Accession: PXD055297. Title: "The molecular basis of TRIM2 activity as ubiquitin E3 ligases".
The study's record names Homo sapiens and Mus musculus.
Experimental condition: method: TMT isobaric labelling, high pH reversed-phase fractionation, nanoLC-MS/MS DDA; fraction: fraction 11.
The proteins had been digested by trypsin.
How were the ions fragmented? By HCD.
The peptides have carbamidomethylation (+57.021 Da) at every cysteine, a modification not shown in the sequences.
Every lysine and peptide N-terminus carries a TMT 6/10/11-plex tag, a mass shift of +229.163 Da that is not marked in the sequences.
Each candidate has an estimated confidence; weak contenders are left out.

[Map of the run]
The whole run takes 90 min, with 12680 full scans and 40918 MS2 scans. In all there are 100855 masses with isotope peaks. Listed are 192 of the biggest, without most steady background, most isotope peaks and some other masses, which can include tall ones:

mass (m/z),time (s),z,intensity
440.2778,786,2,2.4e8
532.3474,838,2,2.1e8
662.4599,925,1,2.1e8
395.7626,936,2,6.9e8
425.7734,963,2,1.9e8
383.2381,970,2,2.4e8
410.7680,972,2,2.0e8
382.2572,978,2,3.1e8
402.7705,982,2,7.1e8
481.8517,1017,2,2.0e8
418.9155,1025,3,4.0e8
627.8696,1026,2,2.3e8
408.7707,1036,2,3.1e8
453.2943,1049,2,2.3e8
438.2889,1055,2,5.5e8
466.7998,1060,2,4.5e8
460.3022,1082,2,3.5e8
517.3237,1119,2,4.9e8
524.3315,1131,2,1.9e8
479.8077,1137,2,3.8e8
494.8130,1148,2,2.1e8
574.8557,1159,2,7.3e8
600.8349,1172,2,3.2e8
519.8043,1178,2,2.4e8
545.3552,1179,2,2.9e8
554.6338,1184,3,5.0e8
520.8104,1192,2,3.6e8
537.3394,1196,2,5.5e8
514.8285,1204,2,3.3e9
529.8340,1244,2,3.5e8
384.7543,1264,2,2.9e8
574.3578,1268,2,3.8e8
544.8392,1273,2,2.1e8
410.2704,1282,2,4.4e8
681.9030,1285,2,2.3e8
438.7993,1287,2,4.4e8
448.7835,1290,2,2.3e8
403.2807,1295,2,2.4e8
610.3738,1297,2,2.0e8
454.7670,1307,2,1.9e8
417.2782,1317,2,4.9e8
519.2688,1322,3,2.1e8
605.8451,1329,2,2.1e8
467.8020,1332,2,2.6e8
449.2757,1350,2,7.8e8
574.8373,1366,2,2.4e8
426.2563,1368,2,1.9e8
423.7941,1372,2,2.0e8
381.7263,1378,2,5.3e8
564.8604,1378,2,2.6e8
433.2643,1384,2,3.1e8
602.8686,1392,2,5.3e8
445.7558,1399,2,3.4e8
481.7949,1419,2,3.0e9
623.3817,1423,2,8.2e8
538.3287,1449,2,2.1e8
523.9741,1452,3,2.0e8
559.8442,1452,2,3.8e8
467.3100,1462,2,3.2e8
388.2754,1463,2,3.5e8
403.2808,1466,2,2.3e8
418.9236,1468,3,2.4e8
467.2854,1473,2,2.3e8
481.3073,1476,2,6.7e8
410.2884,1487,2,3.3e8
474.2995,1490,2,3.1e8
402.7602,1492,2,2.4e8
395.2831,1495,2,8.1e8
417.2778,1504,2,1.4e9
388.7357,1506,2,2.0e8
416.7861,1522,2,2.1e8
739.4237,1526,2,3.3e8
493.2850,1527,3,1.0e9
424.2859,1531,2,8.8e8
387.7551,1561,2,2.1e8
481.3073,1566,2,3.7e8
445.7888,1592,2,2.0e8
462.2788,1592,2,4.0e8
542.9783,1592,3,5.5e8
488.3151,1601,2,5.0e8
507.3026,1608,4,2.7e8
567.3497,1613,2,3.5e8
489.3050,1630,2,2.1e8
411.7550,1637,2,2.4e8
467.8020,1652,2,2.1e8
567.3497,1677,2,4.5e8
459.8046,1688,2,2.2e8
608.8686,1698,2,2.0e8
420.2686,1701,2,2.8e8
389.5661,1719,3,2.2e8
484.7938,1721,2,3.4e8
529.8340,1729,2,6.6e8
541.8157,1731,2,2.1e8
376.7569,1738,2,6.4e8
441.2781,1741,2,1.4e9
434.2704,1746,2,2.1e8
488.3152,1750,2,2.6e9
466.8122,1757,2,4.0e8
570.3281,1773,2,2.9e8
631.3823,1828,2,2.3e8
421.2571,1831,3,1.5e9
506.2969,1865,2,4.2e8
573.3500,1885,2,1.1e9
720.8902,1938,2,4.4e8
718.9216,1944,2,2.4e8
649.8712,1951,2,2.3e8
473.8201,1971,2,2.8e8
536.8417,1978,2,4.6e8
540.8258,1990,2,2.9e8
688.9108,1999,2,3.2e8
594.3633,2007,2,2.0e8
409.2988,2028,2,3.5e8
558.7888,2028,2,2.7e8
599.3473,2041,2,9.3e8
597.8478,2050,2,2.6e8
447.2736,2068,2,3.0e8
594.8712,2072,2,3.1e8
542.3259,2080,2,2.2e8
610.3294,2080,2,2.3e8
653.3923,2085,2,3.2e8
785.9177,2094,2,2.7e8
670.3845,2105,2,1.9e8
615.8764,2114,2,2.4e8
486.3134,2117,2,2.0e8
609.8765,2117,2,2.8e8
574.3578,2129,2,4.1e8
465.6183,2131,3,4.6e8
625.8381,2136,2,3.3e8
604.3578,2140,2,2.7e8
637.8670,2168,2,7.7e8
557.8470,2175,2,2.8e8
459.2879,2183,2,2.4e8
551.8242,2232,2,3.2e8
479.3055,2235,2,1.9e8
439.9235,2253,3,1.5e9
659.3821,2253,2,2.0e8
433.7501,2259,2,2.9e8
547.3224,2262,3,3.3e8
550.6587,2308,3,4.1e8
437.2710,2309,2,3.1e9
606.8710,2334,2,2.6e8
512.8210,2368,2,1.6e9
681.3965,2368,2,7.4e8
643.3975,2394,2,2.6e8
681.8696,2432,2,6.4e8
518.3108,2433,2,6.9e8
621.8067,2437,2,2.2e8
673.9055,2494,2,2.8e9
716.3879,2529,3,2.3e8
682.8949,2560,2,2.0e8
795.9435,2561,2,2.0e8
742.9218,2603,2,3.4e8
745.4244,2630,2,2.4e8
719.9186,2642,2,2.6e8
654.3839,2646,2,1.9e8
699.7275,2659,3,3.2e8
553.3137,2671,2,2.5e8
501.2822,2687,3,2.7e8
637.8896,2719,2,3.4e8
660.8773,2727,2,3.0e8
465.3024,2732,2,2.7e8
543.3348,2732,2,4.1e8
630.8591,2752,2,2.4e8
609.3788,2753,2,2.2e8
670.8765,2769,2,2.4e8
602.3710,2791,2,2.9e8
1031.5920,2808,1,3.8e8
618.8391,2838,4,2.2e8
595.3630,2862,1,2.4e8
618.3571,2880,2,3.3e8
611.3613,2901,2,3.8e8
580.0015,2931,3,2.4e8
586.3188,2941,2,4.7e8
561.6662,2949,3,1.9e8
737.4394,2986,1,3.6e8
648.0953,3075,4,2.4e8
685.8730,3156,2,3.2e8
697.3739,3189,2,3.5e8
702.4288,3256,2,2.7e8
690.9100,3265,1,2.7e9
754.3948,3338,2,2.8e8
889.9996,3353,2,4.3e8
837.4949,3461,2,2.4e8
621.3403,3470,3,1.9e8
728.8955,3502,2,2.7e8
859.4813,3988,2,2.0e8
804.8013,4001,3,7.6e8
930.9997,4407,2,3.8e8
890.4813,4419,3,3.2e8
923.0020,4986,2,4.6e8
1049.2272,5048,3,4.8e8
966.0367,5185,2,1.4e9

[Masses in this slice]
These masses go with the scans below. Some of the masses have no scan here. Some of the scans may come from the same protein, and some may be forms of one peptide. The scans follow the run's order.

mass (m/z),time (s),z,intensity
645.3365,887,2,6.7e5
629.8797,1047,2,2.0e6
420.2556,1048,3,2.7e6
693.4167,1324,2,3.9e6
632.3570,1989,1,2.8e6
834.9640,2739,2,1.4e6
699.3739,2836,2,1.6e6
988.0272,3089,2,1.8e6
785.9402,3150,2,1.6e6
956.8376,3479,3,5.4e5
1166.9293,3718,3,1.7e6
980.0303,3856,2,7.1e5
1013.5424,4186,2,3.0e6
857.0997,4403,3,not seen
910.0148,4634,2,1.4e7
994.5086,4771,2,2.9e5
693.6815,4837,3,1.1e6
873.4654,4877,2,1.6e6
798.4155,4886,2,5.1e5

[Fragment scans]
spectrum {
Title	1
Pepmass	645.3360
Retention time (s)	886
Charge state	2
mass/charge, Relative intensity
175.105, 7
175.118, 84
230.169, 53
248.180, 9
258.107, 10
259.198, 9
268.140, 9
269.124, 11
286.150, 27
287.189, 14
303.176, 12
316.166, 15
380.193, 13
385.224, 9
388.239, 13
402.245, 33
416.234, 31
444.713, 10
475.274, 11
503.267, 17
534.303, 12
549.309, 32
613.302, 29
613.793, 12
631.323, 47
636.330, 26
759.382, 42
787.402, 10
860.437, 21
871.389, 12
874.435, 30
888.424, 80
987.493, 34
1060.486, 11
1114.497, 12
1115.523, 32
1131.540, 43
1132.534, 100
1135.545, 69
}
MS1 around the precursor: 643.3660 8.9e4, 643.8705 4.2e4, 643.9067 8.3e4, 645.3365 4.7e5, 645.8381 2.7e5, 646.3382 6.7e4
Fragment matches: 175.118 is y1 | 303.176 is y2 | 402.245 is y3 | 787.402 is y6 | 874.435 is y7 | 287.189 is b1 | 416.234 is b2 | 503.267 is b3 | 631.323 is b4 | 759.382 is b5 | 888.424 is b6 | 987.493 is b7 | 286.150 is y2-NH3 | 871.389 is b6-NH3 | 259.198 is a1 | 388.239 is a2 | 475.274 is a3 | 636.330 is prec-H2O++ | 258.107 is internal QE | 230.169 is intact tag
Rank 1: GESQQEVQR [high]
Protein: Nuclear mitotic apparatus protein 1 (Numa1, E9Q7G0)

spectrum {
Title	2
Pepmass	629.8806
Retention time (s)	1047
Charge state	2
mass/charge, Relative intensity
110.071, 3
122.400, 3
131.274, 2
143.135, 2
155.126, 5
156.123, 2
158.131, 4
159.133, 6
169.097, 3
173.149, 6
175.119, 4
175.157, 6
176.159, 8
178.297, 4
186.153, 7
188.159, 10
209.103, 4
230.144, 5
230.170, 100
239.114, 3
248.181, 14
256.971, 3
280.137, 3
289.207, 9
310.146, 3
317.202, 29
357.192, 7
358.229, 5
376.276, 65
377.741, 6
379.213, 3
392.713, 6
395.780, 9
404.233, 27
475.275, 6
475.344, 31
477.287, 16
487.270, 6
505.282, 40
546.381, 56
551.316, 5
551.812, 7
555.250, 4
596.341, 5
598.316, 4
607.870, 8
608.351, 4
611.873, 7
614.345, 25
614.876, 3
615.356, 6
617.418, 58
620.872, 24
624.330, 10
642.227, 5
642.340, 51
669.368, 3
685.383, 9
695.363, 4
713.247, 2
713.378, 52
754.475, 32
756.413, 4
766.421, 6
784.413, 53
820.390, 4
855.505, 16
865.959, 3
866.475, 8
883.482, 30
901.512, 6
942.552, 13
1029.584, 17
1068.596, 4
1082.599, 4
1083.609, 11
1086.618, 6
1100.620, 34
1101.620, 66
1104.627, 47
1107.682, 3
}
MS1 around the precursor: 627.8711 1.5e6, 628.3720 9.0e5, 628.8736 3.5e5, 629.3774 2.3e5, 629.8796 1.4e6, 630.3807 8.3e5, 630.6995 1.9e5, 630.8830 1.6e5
Fragment matches: 376.276 is y1 | 475.344 is y2 | 546.381 is y3 | 617.418 is y4 | 754.475 is y5 | 377.741 is y5++ | 942.552 is y7 | 317.202 is b1 | 404.233 is b2 | 505.282 is b3 | 642.340 is b4 | 713.378 is b5 | 357.192 is b5++ | 784.413 is b6 | 392.713 is b6++ | 883.482 is b7 | 487.270 is b3-H2O | 624.330 is b4-H2O | 695.363 is b5-H2O | 289.207 is a1 | 477.287 is a3 | 614.345 is a4 | 685.383 is a5 | 620.872 is prec-H2O++ | 209.103 is internal HA | 239.114 is internal TH | 110.071 is immonium H | 230.170 is intact tag
Rank 1: SSTHAAVK [high]
Protein: Nuclear mitotic apparatus protein 1 (Numa1, E9Q7G0)

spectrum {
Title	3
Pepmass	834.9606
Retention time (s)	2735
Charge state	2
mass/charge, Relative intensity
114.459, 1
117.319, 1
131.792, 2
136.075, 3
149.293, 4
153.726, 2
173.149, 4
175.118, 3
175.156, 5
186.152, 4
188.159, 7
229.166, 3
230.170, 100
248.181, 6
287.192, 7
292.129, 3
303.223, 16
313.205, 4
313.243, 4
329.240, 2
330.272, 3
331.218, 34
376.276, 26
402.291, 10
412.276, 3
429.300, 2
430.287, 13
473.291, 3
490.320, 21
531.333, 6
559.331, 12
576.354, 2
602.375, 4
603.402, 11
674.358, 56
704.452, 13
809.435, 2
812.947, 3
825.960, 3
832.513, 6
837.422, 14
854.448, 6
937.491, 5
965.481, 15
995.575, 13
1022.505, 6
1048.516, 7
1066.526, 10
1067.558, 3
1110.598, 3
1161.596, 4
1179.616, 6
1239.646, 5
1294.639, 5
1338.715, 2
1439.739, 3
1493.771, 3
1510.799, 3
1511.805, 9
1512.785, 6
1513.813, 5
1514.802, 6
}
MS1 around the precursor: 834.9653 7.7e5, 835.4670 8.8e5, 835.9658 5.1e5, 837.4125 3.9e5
Fragment matches: 376.276 is y1 | 490.320 is y2 | 603.402 is y3 | 704.452 is y4 | 832.513 is y5 | 995.575 is y6 | 1110.598 is y7 | 1239.646 is y8 | 1338.715 is y9 | 331.218 is b1 | 430.287 is b2 | 559.331 is b3 | 674.358 is b4 | 837.422 is b5 | 965.481 is b6 | 1066.526 is b7 | 1179.616 is b8 | 473.291 is y2-NH3 | 412.276 is b2-H2O | 1048.516 is b7-H2O | 1161.596 is b8-H2O | 303.223 is a1 | 402.291 is a2 | 531.333 is a3 | 937.491 is a6 | 825.960 is prec-H2O++ | 292.129 is internal YQ | 136.075 is immonium Y | 230.170 is intact tag
Rank 1: TVEDYQTLNK [high]
Protein: GDH/6PGL endoplasmic bifunctional protein (H6pd, Q8CFX1)

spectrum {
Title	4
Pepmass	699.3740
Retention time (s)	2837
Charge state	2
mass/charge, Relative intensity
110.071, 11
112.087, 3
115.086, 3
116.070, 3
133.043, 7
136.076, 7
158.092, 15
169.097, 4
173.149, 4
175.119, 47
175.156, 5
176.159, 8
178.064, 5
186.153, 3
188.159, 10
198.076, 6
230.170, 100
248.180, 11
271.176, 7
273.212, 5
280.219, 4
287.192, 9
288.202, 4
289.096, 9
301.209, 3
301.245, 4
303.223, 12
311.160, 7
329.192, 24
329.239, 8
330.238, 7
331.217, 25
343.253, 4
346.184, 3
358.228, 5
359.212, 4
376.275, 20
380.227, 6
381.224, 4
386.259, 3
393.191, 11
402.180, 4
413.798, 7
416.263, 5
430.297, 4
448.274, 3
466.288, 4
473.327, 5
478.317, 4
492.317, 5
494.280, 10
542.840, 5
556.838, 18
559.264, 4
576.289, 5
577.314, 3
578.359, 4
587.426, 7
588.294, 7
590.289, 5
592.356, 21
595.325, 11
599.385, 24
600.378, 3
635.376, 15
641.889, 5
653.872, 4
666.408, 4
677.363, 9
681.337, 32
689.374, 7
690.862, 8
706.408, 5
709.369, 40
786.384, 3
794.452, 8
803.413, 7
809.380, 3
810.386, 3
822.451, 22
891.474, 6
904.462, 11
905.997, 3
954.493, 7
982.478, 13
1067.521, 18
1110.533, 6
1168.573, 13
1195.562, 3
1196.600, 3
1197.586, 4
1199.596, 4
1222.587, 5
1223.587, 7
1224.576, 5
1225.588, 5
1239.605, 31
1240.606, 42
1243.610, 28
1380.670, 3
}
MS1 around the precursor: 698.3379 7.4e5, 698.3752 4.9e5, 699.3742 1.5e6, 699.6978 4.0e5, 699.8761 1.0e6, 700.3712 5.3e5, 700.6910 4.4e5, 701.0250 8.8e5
Fragment matches: 175.119 is y1 | 288.202 is y2 | 416.263 is y3 | 576.289 is y4 | 689.374 is y5 | 803.413 is y6 | 904.462 is y7 | 1067.521 is y8 | 331.217 is b1 | 494.280 is b2 | 595.325 is b3 | 709.369 is b4 | 822.451 is b5 | 982.478 is b6 | 1110.533 is b7 | 158.092 is y1-NH3 | 271.176 is y2-NH3 | 559.264 is y4-NH3 | 786.384 is y6-NH3 | 577.314 is b3-H2O | 303.223 is a1 | 466.288 is a2 | 794.452 is a5 | 954.493 is a6 | 690.862 is prec-NH3++ | 402.180 is internal LCQ | 112.087 is immonium R-NH3 | 133.043 is immonium C(cam) | 136.076 is immonium Y | 230.170 is intact tag
Rank 1: TYTNLCQLR [high]
Protein: Serine protease HTRA1 (Htra1, Q9R118)

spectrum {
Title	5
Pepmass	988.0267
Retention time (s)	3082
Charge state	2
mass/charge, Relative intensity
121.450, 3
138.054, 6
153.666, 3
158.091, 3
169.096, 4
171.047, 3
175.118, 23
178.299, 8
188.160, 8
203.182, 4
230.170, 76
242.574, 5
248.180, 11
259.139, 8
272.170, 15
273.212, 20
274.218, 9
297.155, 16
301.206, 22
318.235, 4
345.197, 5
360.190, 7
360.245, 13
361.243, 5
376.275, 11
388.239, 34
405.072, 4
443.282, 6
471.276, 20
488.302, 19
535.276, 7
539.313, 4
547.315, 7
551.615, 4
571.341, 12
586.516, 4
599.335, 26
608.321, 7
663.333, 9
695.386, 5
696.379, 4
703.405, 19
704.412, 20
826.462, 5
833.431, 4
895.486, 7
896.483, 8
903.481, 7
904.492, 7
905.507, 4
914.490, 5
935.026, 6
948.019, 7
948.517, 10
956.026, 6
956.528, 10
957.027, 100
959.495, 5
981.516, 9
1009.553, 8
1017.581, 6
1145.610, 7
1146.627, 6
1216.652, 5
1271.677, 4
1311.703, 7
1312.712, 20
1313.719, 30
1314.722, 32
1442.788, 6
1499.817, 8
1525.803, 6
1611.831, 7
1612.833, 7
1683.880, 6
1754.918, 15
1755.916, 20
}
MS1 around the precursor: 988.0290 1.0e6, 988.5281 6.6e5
Fragment matches: 175.118 is y1 | 547.315 is y5 | 703.405 is y7 | 903.481 is y9 | 1312.712 is y13 | 301.206 is b1 | 388.239 is b2 | 535.276 is b3 | 663.333 is b4 | 959.495 is b7 | 158.091 is y1-NH3 | 259.139 is y2-NH3 | 360.190 is y3-NH3 | 599.335 is y12-H2O++ | 471.276 is b3-CH4SO | 895.486 is b7-CH4SO | 273.212 is a1 | 360.245 is a2 | 956.026 is prec-CH4SO++ | 297.155 is internal QPA | 230.170 is intact tag | 896.483 is b7-CH4SO iso1 | 904.492 is y9 iso1 | 956.528 is prec-CH4SO++ iso1 | 1313.719 is y13 iso1 | 1314.722 is y13 iso2
Rank 1: ASM(+15.99)QPAQIAEGVGITTR [high]
Protein: Nuclear mitotic apparatus protein 1 (Numa1, E9Q7G0)

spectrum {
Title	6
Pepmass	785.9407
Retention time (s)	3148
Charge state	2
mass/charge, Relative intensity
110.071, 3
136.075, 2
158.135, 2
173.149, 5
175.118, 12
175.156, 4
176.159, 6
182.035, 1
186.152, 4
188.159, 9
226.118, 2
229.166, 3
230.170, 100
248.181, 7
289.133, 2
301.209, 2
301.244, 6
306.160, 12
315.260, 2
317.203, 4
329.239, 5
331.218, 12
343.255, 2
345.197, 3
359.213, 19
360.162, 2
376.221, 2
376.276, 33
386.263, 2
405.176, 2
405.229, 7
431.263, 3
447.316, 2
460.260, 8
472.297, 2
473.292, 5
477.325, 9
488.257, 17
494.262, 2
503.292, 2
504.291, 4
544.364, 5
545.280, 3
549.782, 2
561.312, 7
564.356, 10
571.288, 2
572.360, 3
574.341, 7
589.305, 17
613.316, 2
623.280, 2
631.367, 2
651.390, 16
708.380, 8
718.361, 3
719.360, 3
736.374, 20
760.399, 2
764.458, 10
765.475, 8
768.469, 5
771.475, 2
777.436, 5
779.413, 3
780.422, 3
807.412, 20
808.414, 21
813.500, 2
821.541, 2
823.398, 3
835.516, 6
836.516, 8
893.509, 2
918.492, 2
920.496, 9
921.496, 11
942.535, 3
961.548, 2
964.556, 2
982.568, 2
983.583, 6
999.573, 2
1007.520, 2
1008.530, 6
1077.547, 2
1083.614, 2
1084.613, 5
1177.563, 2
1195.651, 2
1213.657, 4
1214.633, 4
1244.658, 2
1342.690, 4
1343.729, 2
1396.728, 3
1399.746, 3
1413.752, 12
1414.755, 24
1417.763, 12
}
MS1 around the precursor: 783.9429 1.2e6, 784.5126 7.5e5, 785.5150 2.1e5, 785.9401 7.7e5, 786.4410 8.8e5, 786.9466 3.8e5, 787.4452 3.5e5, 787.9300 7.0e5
Fragment matches: 376.276 is y1 | 477.325 is y2 | 564.356 is y3 | 651.390 is y4 | 835.516 is y6 | 982.568 is y7 | 359.213 is b1 | 488.257 is b2 | 589.305 is b3 | 736.374 is b4 | 807.412 is b5 | 920.496 is b6 | 1007.520 is b7 | 1195.651 is y9-NH3 | 571.288 is b3-H2O | 718.361 is b4-H2O | 331.218 is a1 | 460.260 is a2 | 561.312 is a3 | 708.380 is a4 | 779.413 is a5 | 777.436 is prec-NH3++ | 230.170 is intact tag
Rank 1: EETFALSSTK [high]
Protein: Coatomer subunit gamma-2 (Copg2, Q9QXK3)

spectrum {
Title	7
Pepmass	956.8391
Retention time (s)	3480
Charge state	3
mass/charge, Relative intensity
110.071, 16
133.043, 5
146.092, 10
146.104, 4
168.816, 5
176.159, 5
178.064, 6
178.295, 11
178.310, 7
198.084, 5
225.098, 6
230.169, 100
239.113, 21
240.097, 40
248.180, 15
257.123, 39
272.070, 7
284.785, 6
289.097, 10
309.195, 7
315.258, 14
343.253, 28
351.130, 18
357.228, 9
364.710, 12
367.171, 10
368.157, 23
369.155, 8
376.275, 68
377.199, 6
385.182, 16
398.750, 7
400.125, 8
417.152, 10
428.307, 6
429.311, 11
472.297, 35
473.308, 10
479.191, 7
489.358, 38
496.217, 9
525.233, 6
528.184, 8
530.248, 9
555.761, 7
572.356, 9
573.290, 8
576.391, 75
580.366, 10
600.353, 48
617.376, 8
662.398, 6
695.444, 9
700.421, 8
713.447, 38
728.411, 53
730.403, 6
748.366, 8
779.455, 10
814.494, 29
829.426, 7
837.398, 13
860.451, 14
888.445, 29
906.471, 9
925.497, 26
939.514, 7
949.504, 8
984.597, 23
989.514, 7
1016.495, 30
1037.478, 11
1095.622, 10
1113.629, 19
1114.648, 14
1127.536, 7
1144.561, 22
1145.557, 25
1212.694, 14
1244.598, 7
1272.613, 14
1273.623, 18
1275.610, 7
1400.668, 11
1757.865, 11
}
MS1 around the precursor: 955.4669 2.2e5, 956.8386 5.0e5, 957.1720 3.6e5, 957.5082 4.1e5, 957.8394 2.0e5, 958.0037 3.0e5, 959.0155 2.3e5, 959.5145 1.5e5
Fragment matches: 376.275 is y1 | 489.358 is y2 | 576.391 is y3 | 713.447 is y4 | 357.228 is y4++ | 814.494 is y5 | 984.597 is y7 | 1113.629 is y8 | 1212.694 is y9 | 343.253 is b1 | 472.297 is b2 | 600.353 is b3 | 728.411 is b4 | 888.445 is b5 | 1016.495 is b6 | 1144.561 is b7 | 1272.613 is b8 | 1400.668 is b9 | 695.444 is y4-H2O | 398.750 is y5-H2O++ | 1095.622 is y8-H2O | 1127.536 is b7-NH3 | 315.258 is a1 | 572.356 is a3 | 700.421 is a4 | 860.451 is a5 | 225.098 is internal HS | 239.113 is internal TH | 257.123 is internal QQ | 289.097 is internal QC | 385.182 is internal QQQ | 417.152 is internal QQC | 110.071 is immonium H | 133.043 is immonium C(cam) | 230.169 is intact tag | 1145.557 is b7 iso1 | 1273.623 is b8 iso1
Rank 1: LEQQCQQQQQQVEGLTHSLK [high]
Protein: Nuclear mitotic apparatus protein 1 (Numa1, E9Q7G0)

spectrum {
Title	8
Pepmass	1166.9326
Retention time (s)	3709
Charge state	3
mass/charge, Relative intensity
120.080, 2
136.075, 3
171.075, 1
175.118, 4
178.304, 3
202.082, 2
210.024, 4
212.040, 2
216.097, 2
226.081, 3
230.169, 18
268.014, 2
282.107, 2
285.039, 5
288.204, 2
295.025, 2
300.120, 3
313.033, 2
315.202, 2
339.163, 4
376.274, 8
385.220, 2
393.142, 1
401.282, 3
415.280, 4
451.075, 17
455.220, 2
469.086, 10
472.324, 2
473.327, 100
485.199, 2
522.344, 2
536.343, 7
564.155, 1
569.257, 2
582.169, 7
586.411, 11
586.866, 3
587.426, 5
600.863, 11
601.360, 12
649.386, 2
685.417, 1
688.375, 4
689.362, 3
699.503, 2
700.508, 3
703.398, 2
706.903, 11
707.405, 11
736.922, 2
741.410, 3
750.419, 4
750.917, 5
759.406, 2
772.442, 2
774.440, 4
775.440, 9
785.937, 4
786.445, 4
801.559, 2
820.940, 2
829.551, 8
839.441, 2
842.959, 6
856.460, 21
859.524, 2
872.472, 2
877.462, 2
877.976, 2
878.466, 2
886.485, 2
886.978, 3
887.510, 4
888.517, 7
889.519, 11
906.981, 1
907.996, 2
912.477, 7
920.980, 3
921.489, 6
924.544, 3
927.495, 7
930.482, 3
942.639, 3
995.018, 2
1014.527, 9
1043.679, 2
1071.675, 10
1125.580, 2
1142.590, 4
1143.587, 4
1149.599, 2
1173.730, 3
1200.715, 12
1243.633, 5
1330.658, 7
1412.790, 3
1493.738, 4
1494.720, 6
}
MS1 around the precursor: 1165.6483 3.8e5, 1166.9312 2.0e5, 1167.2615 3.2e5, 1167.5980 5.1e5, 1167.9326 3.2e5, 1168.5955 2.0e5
Fragment matches: 175.118 is y1 | 288.204 is y2 | 688.375 is y6 | 759.406 is y7 | 856.460 is y8 | 927.495 is y9 | 1014.527 is y10 | 1142.590 is y11 | 1243.633 is y12 | 1330.658 is y13 | 1493.738 is y14 | 587.426 is b1 | 700.508 is b2 | 829.551 is b3 | 415.280 is b3++ | 942.639 is b4 | 1071.675 is b5 | 536.343 is b5++ | 1200.715 is b6 | 600.863 is b6++ | 649.386 is b7++ | 1412.790 is b8 | 706.903 is b8++ | 750.419 is b9++ | 785.937 is b10++ | 842.959 is b11++ | 385.220 is y3-NH3 | 839.441 is y8-NH3 | 877.462 is b12-H2O++ | 920.980 is b13-H2O++ | 995.018 is b14-NH3++ | 801.559 is a3 | 1043.679 is a5 | 282.107 is internal PDS-H2O | 300.120 is internal PDS | 455.220 is internal PASQA | 485.199 is internal SSFY | 120.080 is immonium F | 136.075 is immonium Y | 230.169 is intact tag | 601.360 is b6++ iso1 | 707.405 is b8++ iso1 | 750.917 is b9++ iso1 | 786.445 is b10++ iso1 | 921.489 is b13-H2O++ iso1 | 1143.587 is y11 iso1
Rank 1: KLELEEPDSANSSFYSTQSAPASQANLR [high]
Protein: Nuclear mitotic apparatus protein 1 (Numa1, E9Q7G0)

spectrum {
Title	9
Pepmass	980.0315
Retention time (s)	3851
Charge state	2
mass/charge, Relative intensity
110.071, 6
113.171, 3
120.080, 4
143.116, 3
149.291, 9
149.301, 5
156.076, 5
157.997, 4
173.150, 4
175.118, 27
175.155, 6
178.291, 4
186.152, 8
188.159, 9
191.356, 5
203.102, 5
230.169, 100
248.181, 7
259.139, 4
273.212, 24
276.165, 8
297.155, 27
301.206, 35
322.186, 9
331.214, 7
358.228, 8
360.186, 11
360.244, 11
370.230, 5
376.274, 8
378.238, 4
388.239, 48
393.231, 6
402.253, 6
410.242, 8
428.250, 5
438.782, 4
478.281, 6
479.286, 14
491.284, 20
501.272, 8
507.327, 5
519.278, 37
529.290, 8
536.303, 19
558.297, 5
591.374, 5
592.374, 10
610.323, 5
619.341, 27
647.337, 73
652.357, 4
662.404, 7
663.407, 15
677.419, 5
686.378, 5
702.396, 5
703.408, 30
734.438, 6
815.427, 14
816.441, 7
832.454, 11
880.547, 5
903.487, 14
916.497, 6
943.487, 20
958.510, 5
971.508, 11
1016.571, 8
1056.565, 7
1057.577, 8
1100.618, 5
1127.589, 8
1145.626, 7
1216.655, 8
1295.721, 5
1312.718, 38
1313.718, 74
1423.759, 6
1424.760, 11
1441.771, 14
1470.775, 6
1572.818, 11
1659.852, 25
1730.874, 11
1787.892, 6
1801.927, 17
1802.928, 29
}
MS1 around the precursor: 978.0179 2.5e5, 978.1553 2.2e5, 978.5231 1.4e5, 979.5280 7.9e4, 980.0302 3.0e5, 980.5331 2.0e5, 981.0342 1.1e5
Relative to scan 5, this peptide measures about 15.99 Da lighter. The peaks in common include that scan's b1, b2, y1, y7, y9 and y13. Moved by the same mass: scan 5's b3 to 519.278, b4 to 647.337, b7 to 943.487.
Fragment matches: 175.118 is y1 | 276.165 is y2 | 703.408 is y7 | 832.454 is y8 | 903.487 is y9 | 1016.571 is y10 | 1312.718 is y13 | 301.206 is b1 | 388.239 is b2 | 519.278 is b3 | 647.337 is b4 | 815.427 is b6 | 943.487 is b7 | 1056.565 is b8 | 259.139 is y2-NH3 | 360.186 is y3-NH3 | 686.378 is y7-NH3 | 1423.759 is y14-NH3 | 370.230 is b2-H2O | 501.272 is b3-H2O | 273.212 is a1 | 360.244 is a2 | 491.284 is a3 | 619.341 is a4 | 971.508 is prec-NH3++ | 203.102 is internal TT | 297.155 is internal QPA | 230.169 is intact tag | 1057.577 is b8 iso1
Rank 1: ASMQPAQIAEGVGITTR [high]
Protein: Nuclear mitotic apparatus protein 1 (Numa1, E9Q7G0)

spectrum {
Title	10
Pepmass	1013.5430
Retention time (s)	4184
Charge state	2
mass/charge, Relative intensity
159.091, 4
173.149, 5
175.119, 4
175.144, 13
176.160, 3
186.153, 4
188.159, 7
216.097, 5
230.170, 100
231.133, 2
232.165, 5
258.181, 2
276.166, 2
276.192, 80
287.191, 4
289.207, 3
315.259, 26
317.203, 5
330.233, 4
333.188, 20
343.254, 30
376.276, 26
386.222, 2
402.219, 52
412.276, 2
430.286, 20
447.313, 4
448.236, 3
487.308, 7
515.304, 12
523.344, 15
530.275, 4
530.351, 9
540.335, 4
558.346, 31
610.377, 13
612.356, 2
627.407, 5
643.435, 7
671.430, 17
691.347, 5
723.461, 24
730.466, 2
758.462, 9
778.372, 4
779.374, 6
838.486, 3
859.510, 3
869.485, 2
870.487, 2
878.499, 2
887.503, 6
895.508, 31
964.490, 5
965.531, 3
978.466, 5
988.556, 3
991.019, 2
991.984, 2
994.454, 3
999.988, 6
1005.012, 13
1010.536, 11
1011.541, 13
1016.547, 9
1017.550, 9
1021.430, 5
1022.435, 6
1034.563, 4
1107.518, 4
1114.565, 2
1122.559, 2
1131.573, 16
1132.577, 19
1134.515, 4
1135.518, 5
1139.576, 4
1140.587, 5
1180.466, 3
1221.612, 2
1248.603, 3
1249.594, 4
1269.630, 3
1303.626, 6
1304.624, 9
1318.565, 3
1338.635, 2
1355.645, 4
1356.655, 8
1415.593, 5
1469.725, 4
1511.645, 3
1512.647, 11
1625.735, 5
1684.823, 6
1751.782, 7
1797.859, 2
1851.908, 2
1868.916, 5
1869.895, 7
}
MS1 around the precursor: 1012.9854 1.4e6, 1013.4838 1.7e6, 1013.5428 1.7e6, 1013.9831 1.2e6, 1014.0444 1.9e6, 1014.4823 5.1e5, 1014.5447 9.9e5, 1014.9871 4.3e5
Fragment matches: 376.276 is y1 | 523.344 is y2 | 610.377 is y3 | 723.461 is y4 | 838.486 is y5 | 895.508 is y6 | 1010.536 is y7 | 1139.576 is y8 | 1355.645 is y10 | 343.254 is b1 | 430.286 is b2 | 558.346 is b3 | 671.430 is b4 | 758.462 is b5 | 887.503 is b6 | 1016.547 is b7 | 1131.573 is b8 | 1303.626 is b10 | 1122.559 is y8-NH3 | 1338.635 is y10-NH3 | 412.276 is b2-H2O | 540.335 is b3-H2O | 869.485 is b6-H2O | 315.259 is a1 | 530.351 is a3 | 643.435 is a4 | 730.466 is a5 | 859.510 is a6 | 988.556 is a7 | 230.170 is intact tag | 870.487 is b6-H2O iso1 | 1011.541 is y7 iso1 | 1017.550 is b7 iso1 | 1132.577 is b8 iso1 | 1140.587 is y8 iso1 | 1304.624 is b10 iso1
Rank 1: ISQLSEEN(+0.98)GDLSFK [high]
Protein: Nuclear mitotic apparatus protein 1 (Numa1, E9Q7G0)

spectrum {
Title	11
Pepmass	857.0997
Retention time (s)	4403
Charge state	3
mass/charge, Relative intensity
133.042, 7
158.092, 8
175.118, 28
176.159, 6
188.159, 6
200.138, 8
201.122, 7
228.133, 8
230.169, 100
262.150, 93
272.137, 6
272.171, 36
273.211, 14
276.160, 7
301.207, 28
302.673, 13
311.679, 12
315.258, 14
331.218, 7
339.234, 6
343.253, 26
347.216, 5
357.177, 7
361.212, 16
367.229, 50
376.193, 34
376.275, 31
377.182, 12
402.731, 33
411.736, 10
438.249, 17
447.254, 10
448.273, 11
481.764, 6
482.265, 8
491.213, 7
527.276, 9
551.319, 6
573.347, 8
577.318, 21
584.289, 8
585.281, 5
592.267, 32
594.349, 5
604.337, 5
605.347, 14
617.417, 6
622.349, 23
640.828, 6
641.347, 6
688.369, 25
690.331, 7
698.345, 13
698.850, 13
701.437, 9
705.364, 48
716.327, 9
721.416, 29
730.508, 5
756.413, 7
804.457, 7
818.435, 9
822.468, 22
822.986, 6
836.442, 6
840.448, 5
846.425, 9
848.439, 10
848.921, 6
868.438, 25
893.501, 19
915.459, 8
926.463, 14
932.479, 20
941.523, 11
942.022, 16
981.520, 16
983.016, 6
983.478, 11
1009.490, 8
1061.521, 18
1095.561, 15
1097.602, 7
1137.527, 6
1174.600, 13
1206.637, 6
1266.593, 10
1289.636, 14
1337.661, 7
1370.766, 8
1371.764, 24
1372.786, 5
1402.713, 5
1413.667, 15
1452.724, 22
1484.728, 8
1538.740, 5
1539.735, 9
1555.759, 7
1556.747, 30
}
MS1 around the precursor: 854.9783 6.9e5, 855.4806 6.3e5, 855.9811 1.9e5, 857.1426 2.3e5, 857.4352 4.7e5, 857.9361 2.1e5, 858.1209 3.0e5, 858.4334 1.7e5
Fragment matches: 175.118 is y1 | 376.193 is y3 | 491.213 is y4 | 592.267 is y5 | 818.435 is y7 | 932.479 is y8 | 1061.521 is y9 | 1174.600 is y10 | 1289.636 is y11 | 1402.713 is y12 | 367.229 is b1 | 551.319 is b3 | 276.160 is b3++ | 622.349 is b4 | 311.679 is b4++ | 721.416 is b5 | 361.212 is b5++ | 822.468 is b6 | 411.736 is b6++ | 893.501 is b7 | 447.254 is b7++ | 527.276 is b8++ | 584.289 is b9++ | 640.828 is b10++ | 698.345 is b11++ | 158.092 is y1-NH3 | 272.137 is y2-NH3 | 915.459 is y8-NH3 | 604.337 is b4-H2O | 302.673 is b4-H2O++ | 804.457 is b6-H2O | 402.731 is b6-H2O++ | 438.249 is b7-H2O++ | 339.234 is a1 | 357.177 is internal LEN | 133.042 is immonium C(cam) | 230.169 is intact tag | 698.850 is b11++ iso1
Rank 1: HPSAVTACNLDLENLITDSNR [high]
Protein: Coatomer subunit gamma-2 (Copg2, Q9QXK3)
Probable second peptide in the scan: AFEQYLNLEDSR (2+), giving 262.150 is y2 | 448.273 is b2 | 577.318 is b3 | 846.425 is y7 | 868.438 is b5 | 981.520 is b6 | 1009.490 is y8 | 1095.561 is b7 | 1266.593 is y10 | 1413.667 is y11 | 1452.724 is b10

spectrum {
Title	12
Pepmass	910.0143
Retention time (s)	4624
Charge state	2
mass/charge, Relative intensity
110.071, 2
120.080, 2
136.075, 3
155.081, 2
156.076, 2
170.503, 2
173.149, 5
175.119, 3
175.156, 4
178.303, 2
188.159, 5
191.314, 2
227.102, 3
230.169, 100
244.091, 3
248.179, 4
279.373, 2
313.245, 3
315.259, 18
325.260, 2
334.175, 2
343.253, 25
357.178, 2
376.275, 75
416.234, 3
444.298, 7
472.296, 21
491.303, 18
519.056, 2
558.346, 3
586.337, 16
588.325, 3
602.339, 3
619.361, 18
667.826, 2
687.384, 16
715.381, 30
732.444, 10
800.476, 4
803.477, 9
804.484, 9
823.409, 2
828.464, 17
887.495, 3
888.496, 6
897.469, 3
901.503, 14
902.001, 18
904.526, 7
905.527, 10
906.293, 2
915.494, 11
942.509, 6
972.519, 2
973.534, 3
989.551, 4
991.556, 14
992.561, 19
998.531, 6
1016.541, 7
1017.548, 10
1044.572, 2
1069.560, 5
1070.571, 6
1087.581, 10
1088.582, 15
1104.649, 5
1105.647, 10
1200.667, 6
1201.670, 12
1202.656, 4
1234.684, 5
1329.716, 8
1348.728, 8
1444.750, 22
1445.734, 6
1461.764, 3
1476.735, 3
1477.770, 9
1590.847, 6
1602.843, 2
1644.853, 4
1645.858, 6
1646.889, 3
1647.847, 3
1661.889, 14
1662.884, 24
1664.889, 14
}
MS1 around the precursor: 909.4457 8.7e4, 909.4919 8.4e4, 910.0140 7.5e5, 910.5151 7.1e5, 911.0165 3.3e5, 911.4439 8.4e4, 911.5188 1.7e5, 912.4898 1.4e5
Fragment matches: 376.275 is y1 | 491.303 is y2 | 619.361 is y3 | 732.444 is y4 | 803.477 is y5 | 904.526 is y6 | 991.556 is y7 | 1104.649 is y8 | 343.253 is b1 | 472.296 is b2 | 586.337 is b3 | 715.381 is b4 | 828.464 is b5 | 915.494 is b6 | 1016.541 is b7 | 1087.581 is b8 | 1200.667 is b9 | 602.339 is y3-NH3 | 887.495 is y6-NH3 | 1329.716 is y10-H2O | 998.531 is b7-H2O | 1069.560 is b8-H2O | 315.259 is a1 | 444.298 is a2 | 558.346 is a3 | 687.384 is a4 | 901.503 is prec-NH3++ | 244.091 is internal EN | 357.178 is internal NEL | 230.169 is intact tag | 804.484 is y5 iso1 | 902.001 is prec-NH3++ iso1 | 1070.571 is b8-H2O iso1
Rank 1: LENELSTALQDK [high]
Protein: Nuclear mitotic apparatus protein 1 (Numa1, E9Q7G0)

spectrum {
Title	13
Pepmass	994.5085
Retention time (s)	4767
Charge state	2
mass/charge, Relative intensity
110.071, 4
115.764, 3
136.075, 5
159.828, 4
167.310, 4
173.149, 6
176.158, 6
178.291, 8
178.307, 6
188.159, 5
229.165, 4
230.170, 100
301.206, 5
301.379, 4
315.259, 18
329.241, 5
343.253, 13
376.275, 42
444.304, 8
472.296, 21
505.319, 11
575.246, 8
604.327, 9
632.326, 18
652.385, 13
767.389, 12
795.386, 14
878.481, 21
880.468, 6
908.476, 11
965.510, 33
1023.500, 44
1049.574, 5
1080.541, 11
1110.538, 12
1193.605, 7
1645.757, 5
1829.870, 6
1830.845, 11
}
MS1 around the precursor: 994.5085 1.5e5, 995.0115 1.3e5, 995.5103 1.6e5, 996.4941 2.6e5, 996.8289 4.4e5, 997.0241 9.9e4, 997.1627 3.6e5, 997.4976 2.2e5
Fragment matches: 376.275 is y1 | 505.319 is y2 | 652.385 is y3 | 878.481 is y5 | 965.510 is y6 | 1080.541 is y7 | 1645.757 is y11 | 343.253 is b1 | 472.296 is b2 | 632.326 is b3 | 795.386 is b4 | 908.476 is b5 | 1023.500 is b6 | 1110.538 is b7 | 315.259 is a1 | 444.304 is a2 | 604.327 is a3 | 767.389 is a4 | 136.075 is immonium Y | 230.170 is intact tag
Rank 1: LECYLDSPEFEK [high]
Protein: G protein-coupled receptor associated sorting protein 3 (Gprasp3, Q6PB60)

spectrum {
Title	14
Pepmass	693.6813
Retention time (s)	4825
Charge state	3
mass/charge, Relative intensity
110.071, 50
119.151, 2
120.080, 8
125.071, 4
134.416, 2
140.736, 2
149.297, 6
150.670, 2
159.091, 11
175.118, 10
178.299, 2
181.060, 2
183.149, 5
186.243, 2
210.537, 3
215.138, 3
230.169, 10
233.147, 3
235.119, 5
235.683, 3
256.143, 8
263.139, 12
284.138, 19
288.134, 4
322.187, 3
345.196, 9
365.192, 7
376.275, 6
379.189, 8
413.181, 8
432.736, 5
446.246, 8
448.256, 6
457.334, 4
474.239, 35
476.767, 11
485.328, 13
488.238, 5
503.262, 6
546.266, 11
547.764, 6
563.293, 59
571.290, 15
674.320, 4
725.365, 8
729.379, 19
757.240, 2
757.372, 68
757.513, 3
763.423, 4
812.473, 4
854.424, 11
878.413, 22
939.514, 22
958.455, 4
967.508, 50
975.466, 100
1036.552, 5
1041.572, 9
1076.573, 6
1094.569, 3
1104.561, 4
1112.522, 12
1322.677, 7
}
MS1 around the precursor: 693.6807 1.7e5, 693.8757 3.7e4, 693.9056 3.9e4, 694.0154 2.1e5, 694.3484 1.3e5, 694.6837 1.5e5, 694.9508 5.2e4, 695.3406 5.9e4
Fragment matches: 175.118 is y1 | 322.187 is y2 | 563.293 is y5 | 878.413 is y7 | 975.466 is y8 | 488.238 is y8++ | 1112.522 is y9 | 345.196 is b1 | 474.239 is b2 | 571.290 is b3 | 757.372 is b4 | 854.424 is b5 | 967.508 is b6 | 1104.561 is b7 | 546.266 is y5-NH3 | 674.320 is y6-H2O | 547.764 is y9-H2O++ | 446.246 is a2 | 729.379 is a4 | 939.514 is a6 | 1076.573 is a7 | 235.119 is internal HP | 256.143 is internal PW-CO | 284.138 is internal PW | 413.181 is internal EPW | 110.071 is immonium H | 120.080 is immonium F | 159.091 is immonium W | 230.169 is intact tag
Rank 1: DEPWPLHPWEPGSFR [fairly high] or DEPWPIHPWEPGSFR [very low]
Mass alone cannot separate the I and L versions.
Protein: Large ribosomal subunit protein uL3m (Mrpl3, Q99N95)

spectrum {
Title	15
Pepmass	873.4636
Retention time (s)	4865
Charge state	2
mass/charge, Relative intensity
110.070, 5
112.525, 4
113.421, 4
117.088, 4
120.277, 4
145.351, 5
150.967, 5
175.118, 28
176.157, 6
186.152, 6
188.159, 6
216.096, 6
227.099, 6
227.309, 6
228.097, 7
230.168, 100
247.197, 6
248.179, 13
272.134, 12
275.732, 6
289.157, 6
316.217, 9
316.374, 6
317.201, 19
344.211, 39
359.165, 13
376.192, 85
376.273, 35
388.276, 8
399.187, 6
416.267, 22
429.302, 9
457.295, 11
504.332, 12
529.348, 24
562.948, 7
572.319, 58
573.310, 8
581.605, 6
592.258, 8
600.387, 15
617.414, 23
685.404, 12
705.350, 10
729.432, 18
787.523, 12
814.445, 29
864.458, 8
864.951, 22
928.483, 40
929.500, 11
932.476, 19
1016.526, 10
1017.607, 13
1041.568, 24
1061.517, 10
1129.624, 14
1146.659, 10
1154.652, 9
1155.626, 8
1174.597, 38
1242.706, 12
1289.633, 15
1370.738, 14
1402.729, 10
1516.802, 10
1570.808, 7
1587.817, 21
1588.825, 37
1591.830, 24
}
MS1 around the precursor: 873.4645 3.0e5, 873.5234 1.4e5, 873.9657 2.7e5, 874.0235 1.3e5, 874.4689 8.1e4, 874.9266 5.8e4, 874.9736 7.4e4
Compared with scan 11, this peptide measures about 823.36 Da lighter. The peaks in common include scan 11's y1, y3, y5, y8, y9, y10 and y11.
Fragment matches: 175.118 is y1 | 289.157 is y2 | 376.192 is y3 | 592.258 is y5 | 705.350 is y6 | 932.476 is y8 | 1061.517 is y9 | 1174.597 is y10 | 1289.633 is y11 | 344.211 is b1 | 457.295 is b2 | 572.319 is b3 | 685.404 is b4 | 814.445 is b5 | 928.483 is b6 | 1041.568 is b7 | 1154.652 is b8 | 1370.738 is b10 | 272.134 is y2-NH3 | 359.165 is y3-NH3 | 316.217 is a1 | 429.302 is a2 | 864.458 is prec-H2O++ | 864.951 is prec-NH3++ | 230.168 is intact tag
Rank 1: NLDLENLITDSNR [high]
Protein: Coatomer subunit gamma-2 (Copg2, Q9QXK3)

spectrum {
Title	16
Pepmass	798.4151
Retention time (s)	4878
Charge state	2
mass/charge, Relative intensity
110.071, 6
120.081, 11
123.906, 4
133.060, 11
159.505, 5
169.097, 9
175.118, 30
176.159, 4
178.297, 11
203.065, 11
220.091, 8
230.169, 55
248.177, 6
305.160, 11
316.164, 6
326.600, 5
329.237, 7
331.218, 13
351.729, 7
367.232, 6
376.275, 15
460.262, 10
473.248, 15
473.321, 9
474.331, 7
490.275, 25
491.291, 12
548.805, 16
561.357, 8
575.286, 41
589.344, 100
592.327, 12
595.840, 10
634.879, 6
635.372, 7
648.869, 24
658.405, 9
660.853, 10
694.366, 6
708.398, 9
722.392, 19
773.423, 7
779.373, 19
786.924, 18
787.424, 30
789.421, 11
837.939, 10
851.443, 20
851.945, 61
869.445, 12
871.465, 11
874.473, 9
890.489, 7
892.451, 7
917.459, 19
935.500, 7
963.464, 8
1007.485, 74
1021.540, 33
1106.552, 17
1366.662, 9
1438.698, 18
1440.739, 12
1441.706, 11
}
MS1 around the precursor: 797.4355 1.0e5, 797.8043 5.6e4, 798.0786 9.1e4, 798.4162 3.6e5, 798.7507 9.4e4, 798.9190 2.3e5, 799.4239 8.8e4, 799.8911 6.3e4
Fragment matches: 175.118 is y1 | 490.275 is y4 | 589.344 is y5 | 874.473 is y8 | 1021.540 is y9 | 331.218 is b1 | 460.262 is b2 | 575.286 is b3 | 779.373 is b5 | 892.451 is b6 | 1007.485 is b7 | 1106.552 is b8 | 305.160 is y2-NH3 | 473.248 is y4-NH3 | 169.097 is internal PA | 316.164 is internal PAF | 120.081 is immonium F | 230.169 is intact tag
Rank 1: TEDFGLDVPAFR [high]
Protein: Dual specificity testis-specific protein kinase 1 (Tesk1, O70146)

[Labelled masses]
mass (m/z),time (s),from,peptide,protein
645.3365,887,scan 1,GESQQEVQR,Numa1
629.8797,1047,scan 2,SSTHAAVK,Numa1
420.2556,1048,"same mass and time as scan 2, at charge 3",SSTHAAVK,Numa1
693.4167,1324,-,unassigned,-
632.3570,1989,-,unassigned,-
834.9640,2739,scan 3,TVEDYQTLNK,H6pd
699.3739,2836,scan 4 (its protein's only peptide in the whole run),TYTNLCQLR,Htra1 (rests on one peptide)
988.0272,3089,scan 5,ASM(+15.99)QPAQIAEGVGITTR,Numa1
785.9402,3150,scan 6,EETFALSSTK,Copg2
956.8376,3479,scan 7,LEQQCQQQQQQVEGLTHSLK,Numa1
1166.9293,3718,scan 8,KLELEEPDSANSSFYSTQSAPASQANLR,Numa1
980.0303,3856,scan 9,ASMQPAQIAEGVGITTR,Numa1
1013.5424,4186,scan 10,ISQLSEEN(+0.98)GDLSFK,Numa1
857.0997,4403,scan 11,HPSAVTACNLDLENLITDSNR,Copg2
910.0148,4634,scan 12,LENELSTALQDK,Numa1
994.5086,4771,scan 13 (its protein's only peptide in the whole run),LECYLDSPEFEK,Gprasp3 (rests on one peptide)
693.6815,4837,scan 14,DEPWPLHPWEPGSFR,Mrpl3
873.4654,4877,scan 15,NLDLENLITDSNR,Copg2
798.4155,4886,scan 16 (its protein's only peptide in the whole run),TEDFGLDVPAFR,Tesk1 (rests on one peptide)

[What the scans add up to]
- Scans 1, 2, 5, 7, 8, 9, 10 and 12: 7 peptides of Nuclear mitotic apparatus protein 1 (Numa1, E9Q7G0). These scans cover residues 311-324, 360-371, 948-955, 1128-1147, 1562-1570, 1804-1831 and 1950-1966 of its 2094 residues.
- Scans 6, 11 and 15: 3 peptides of Coatomer subunit gamma-2 (Copg2, Q9QXK3). These scans cover residues 318-338 and 783-792 of its 871 residues.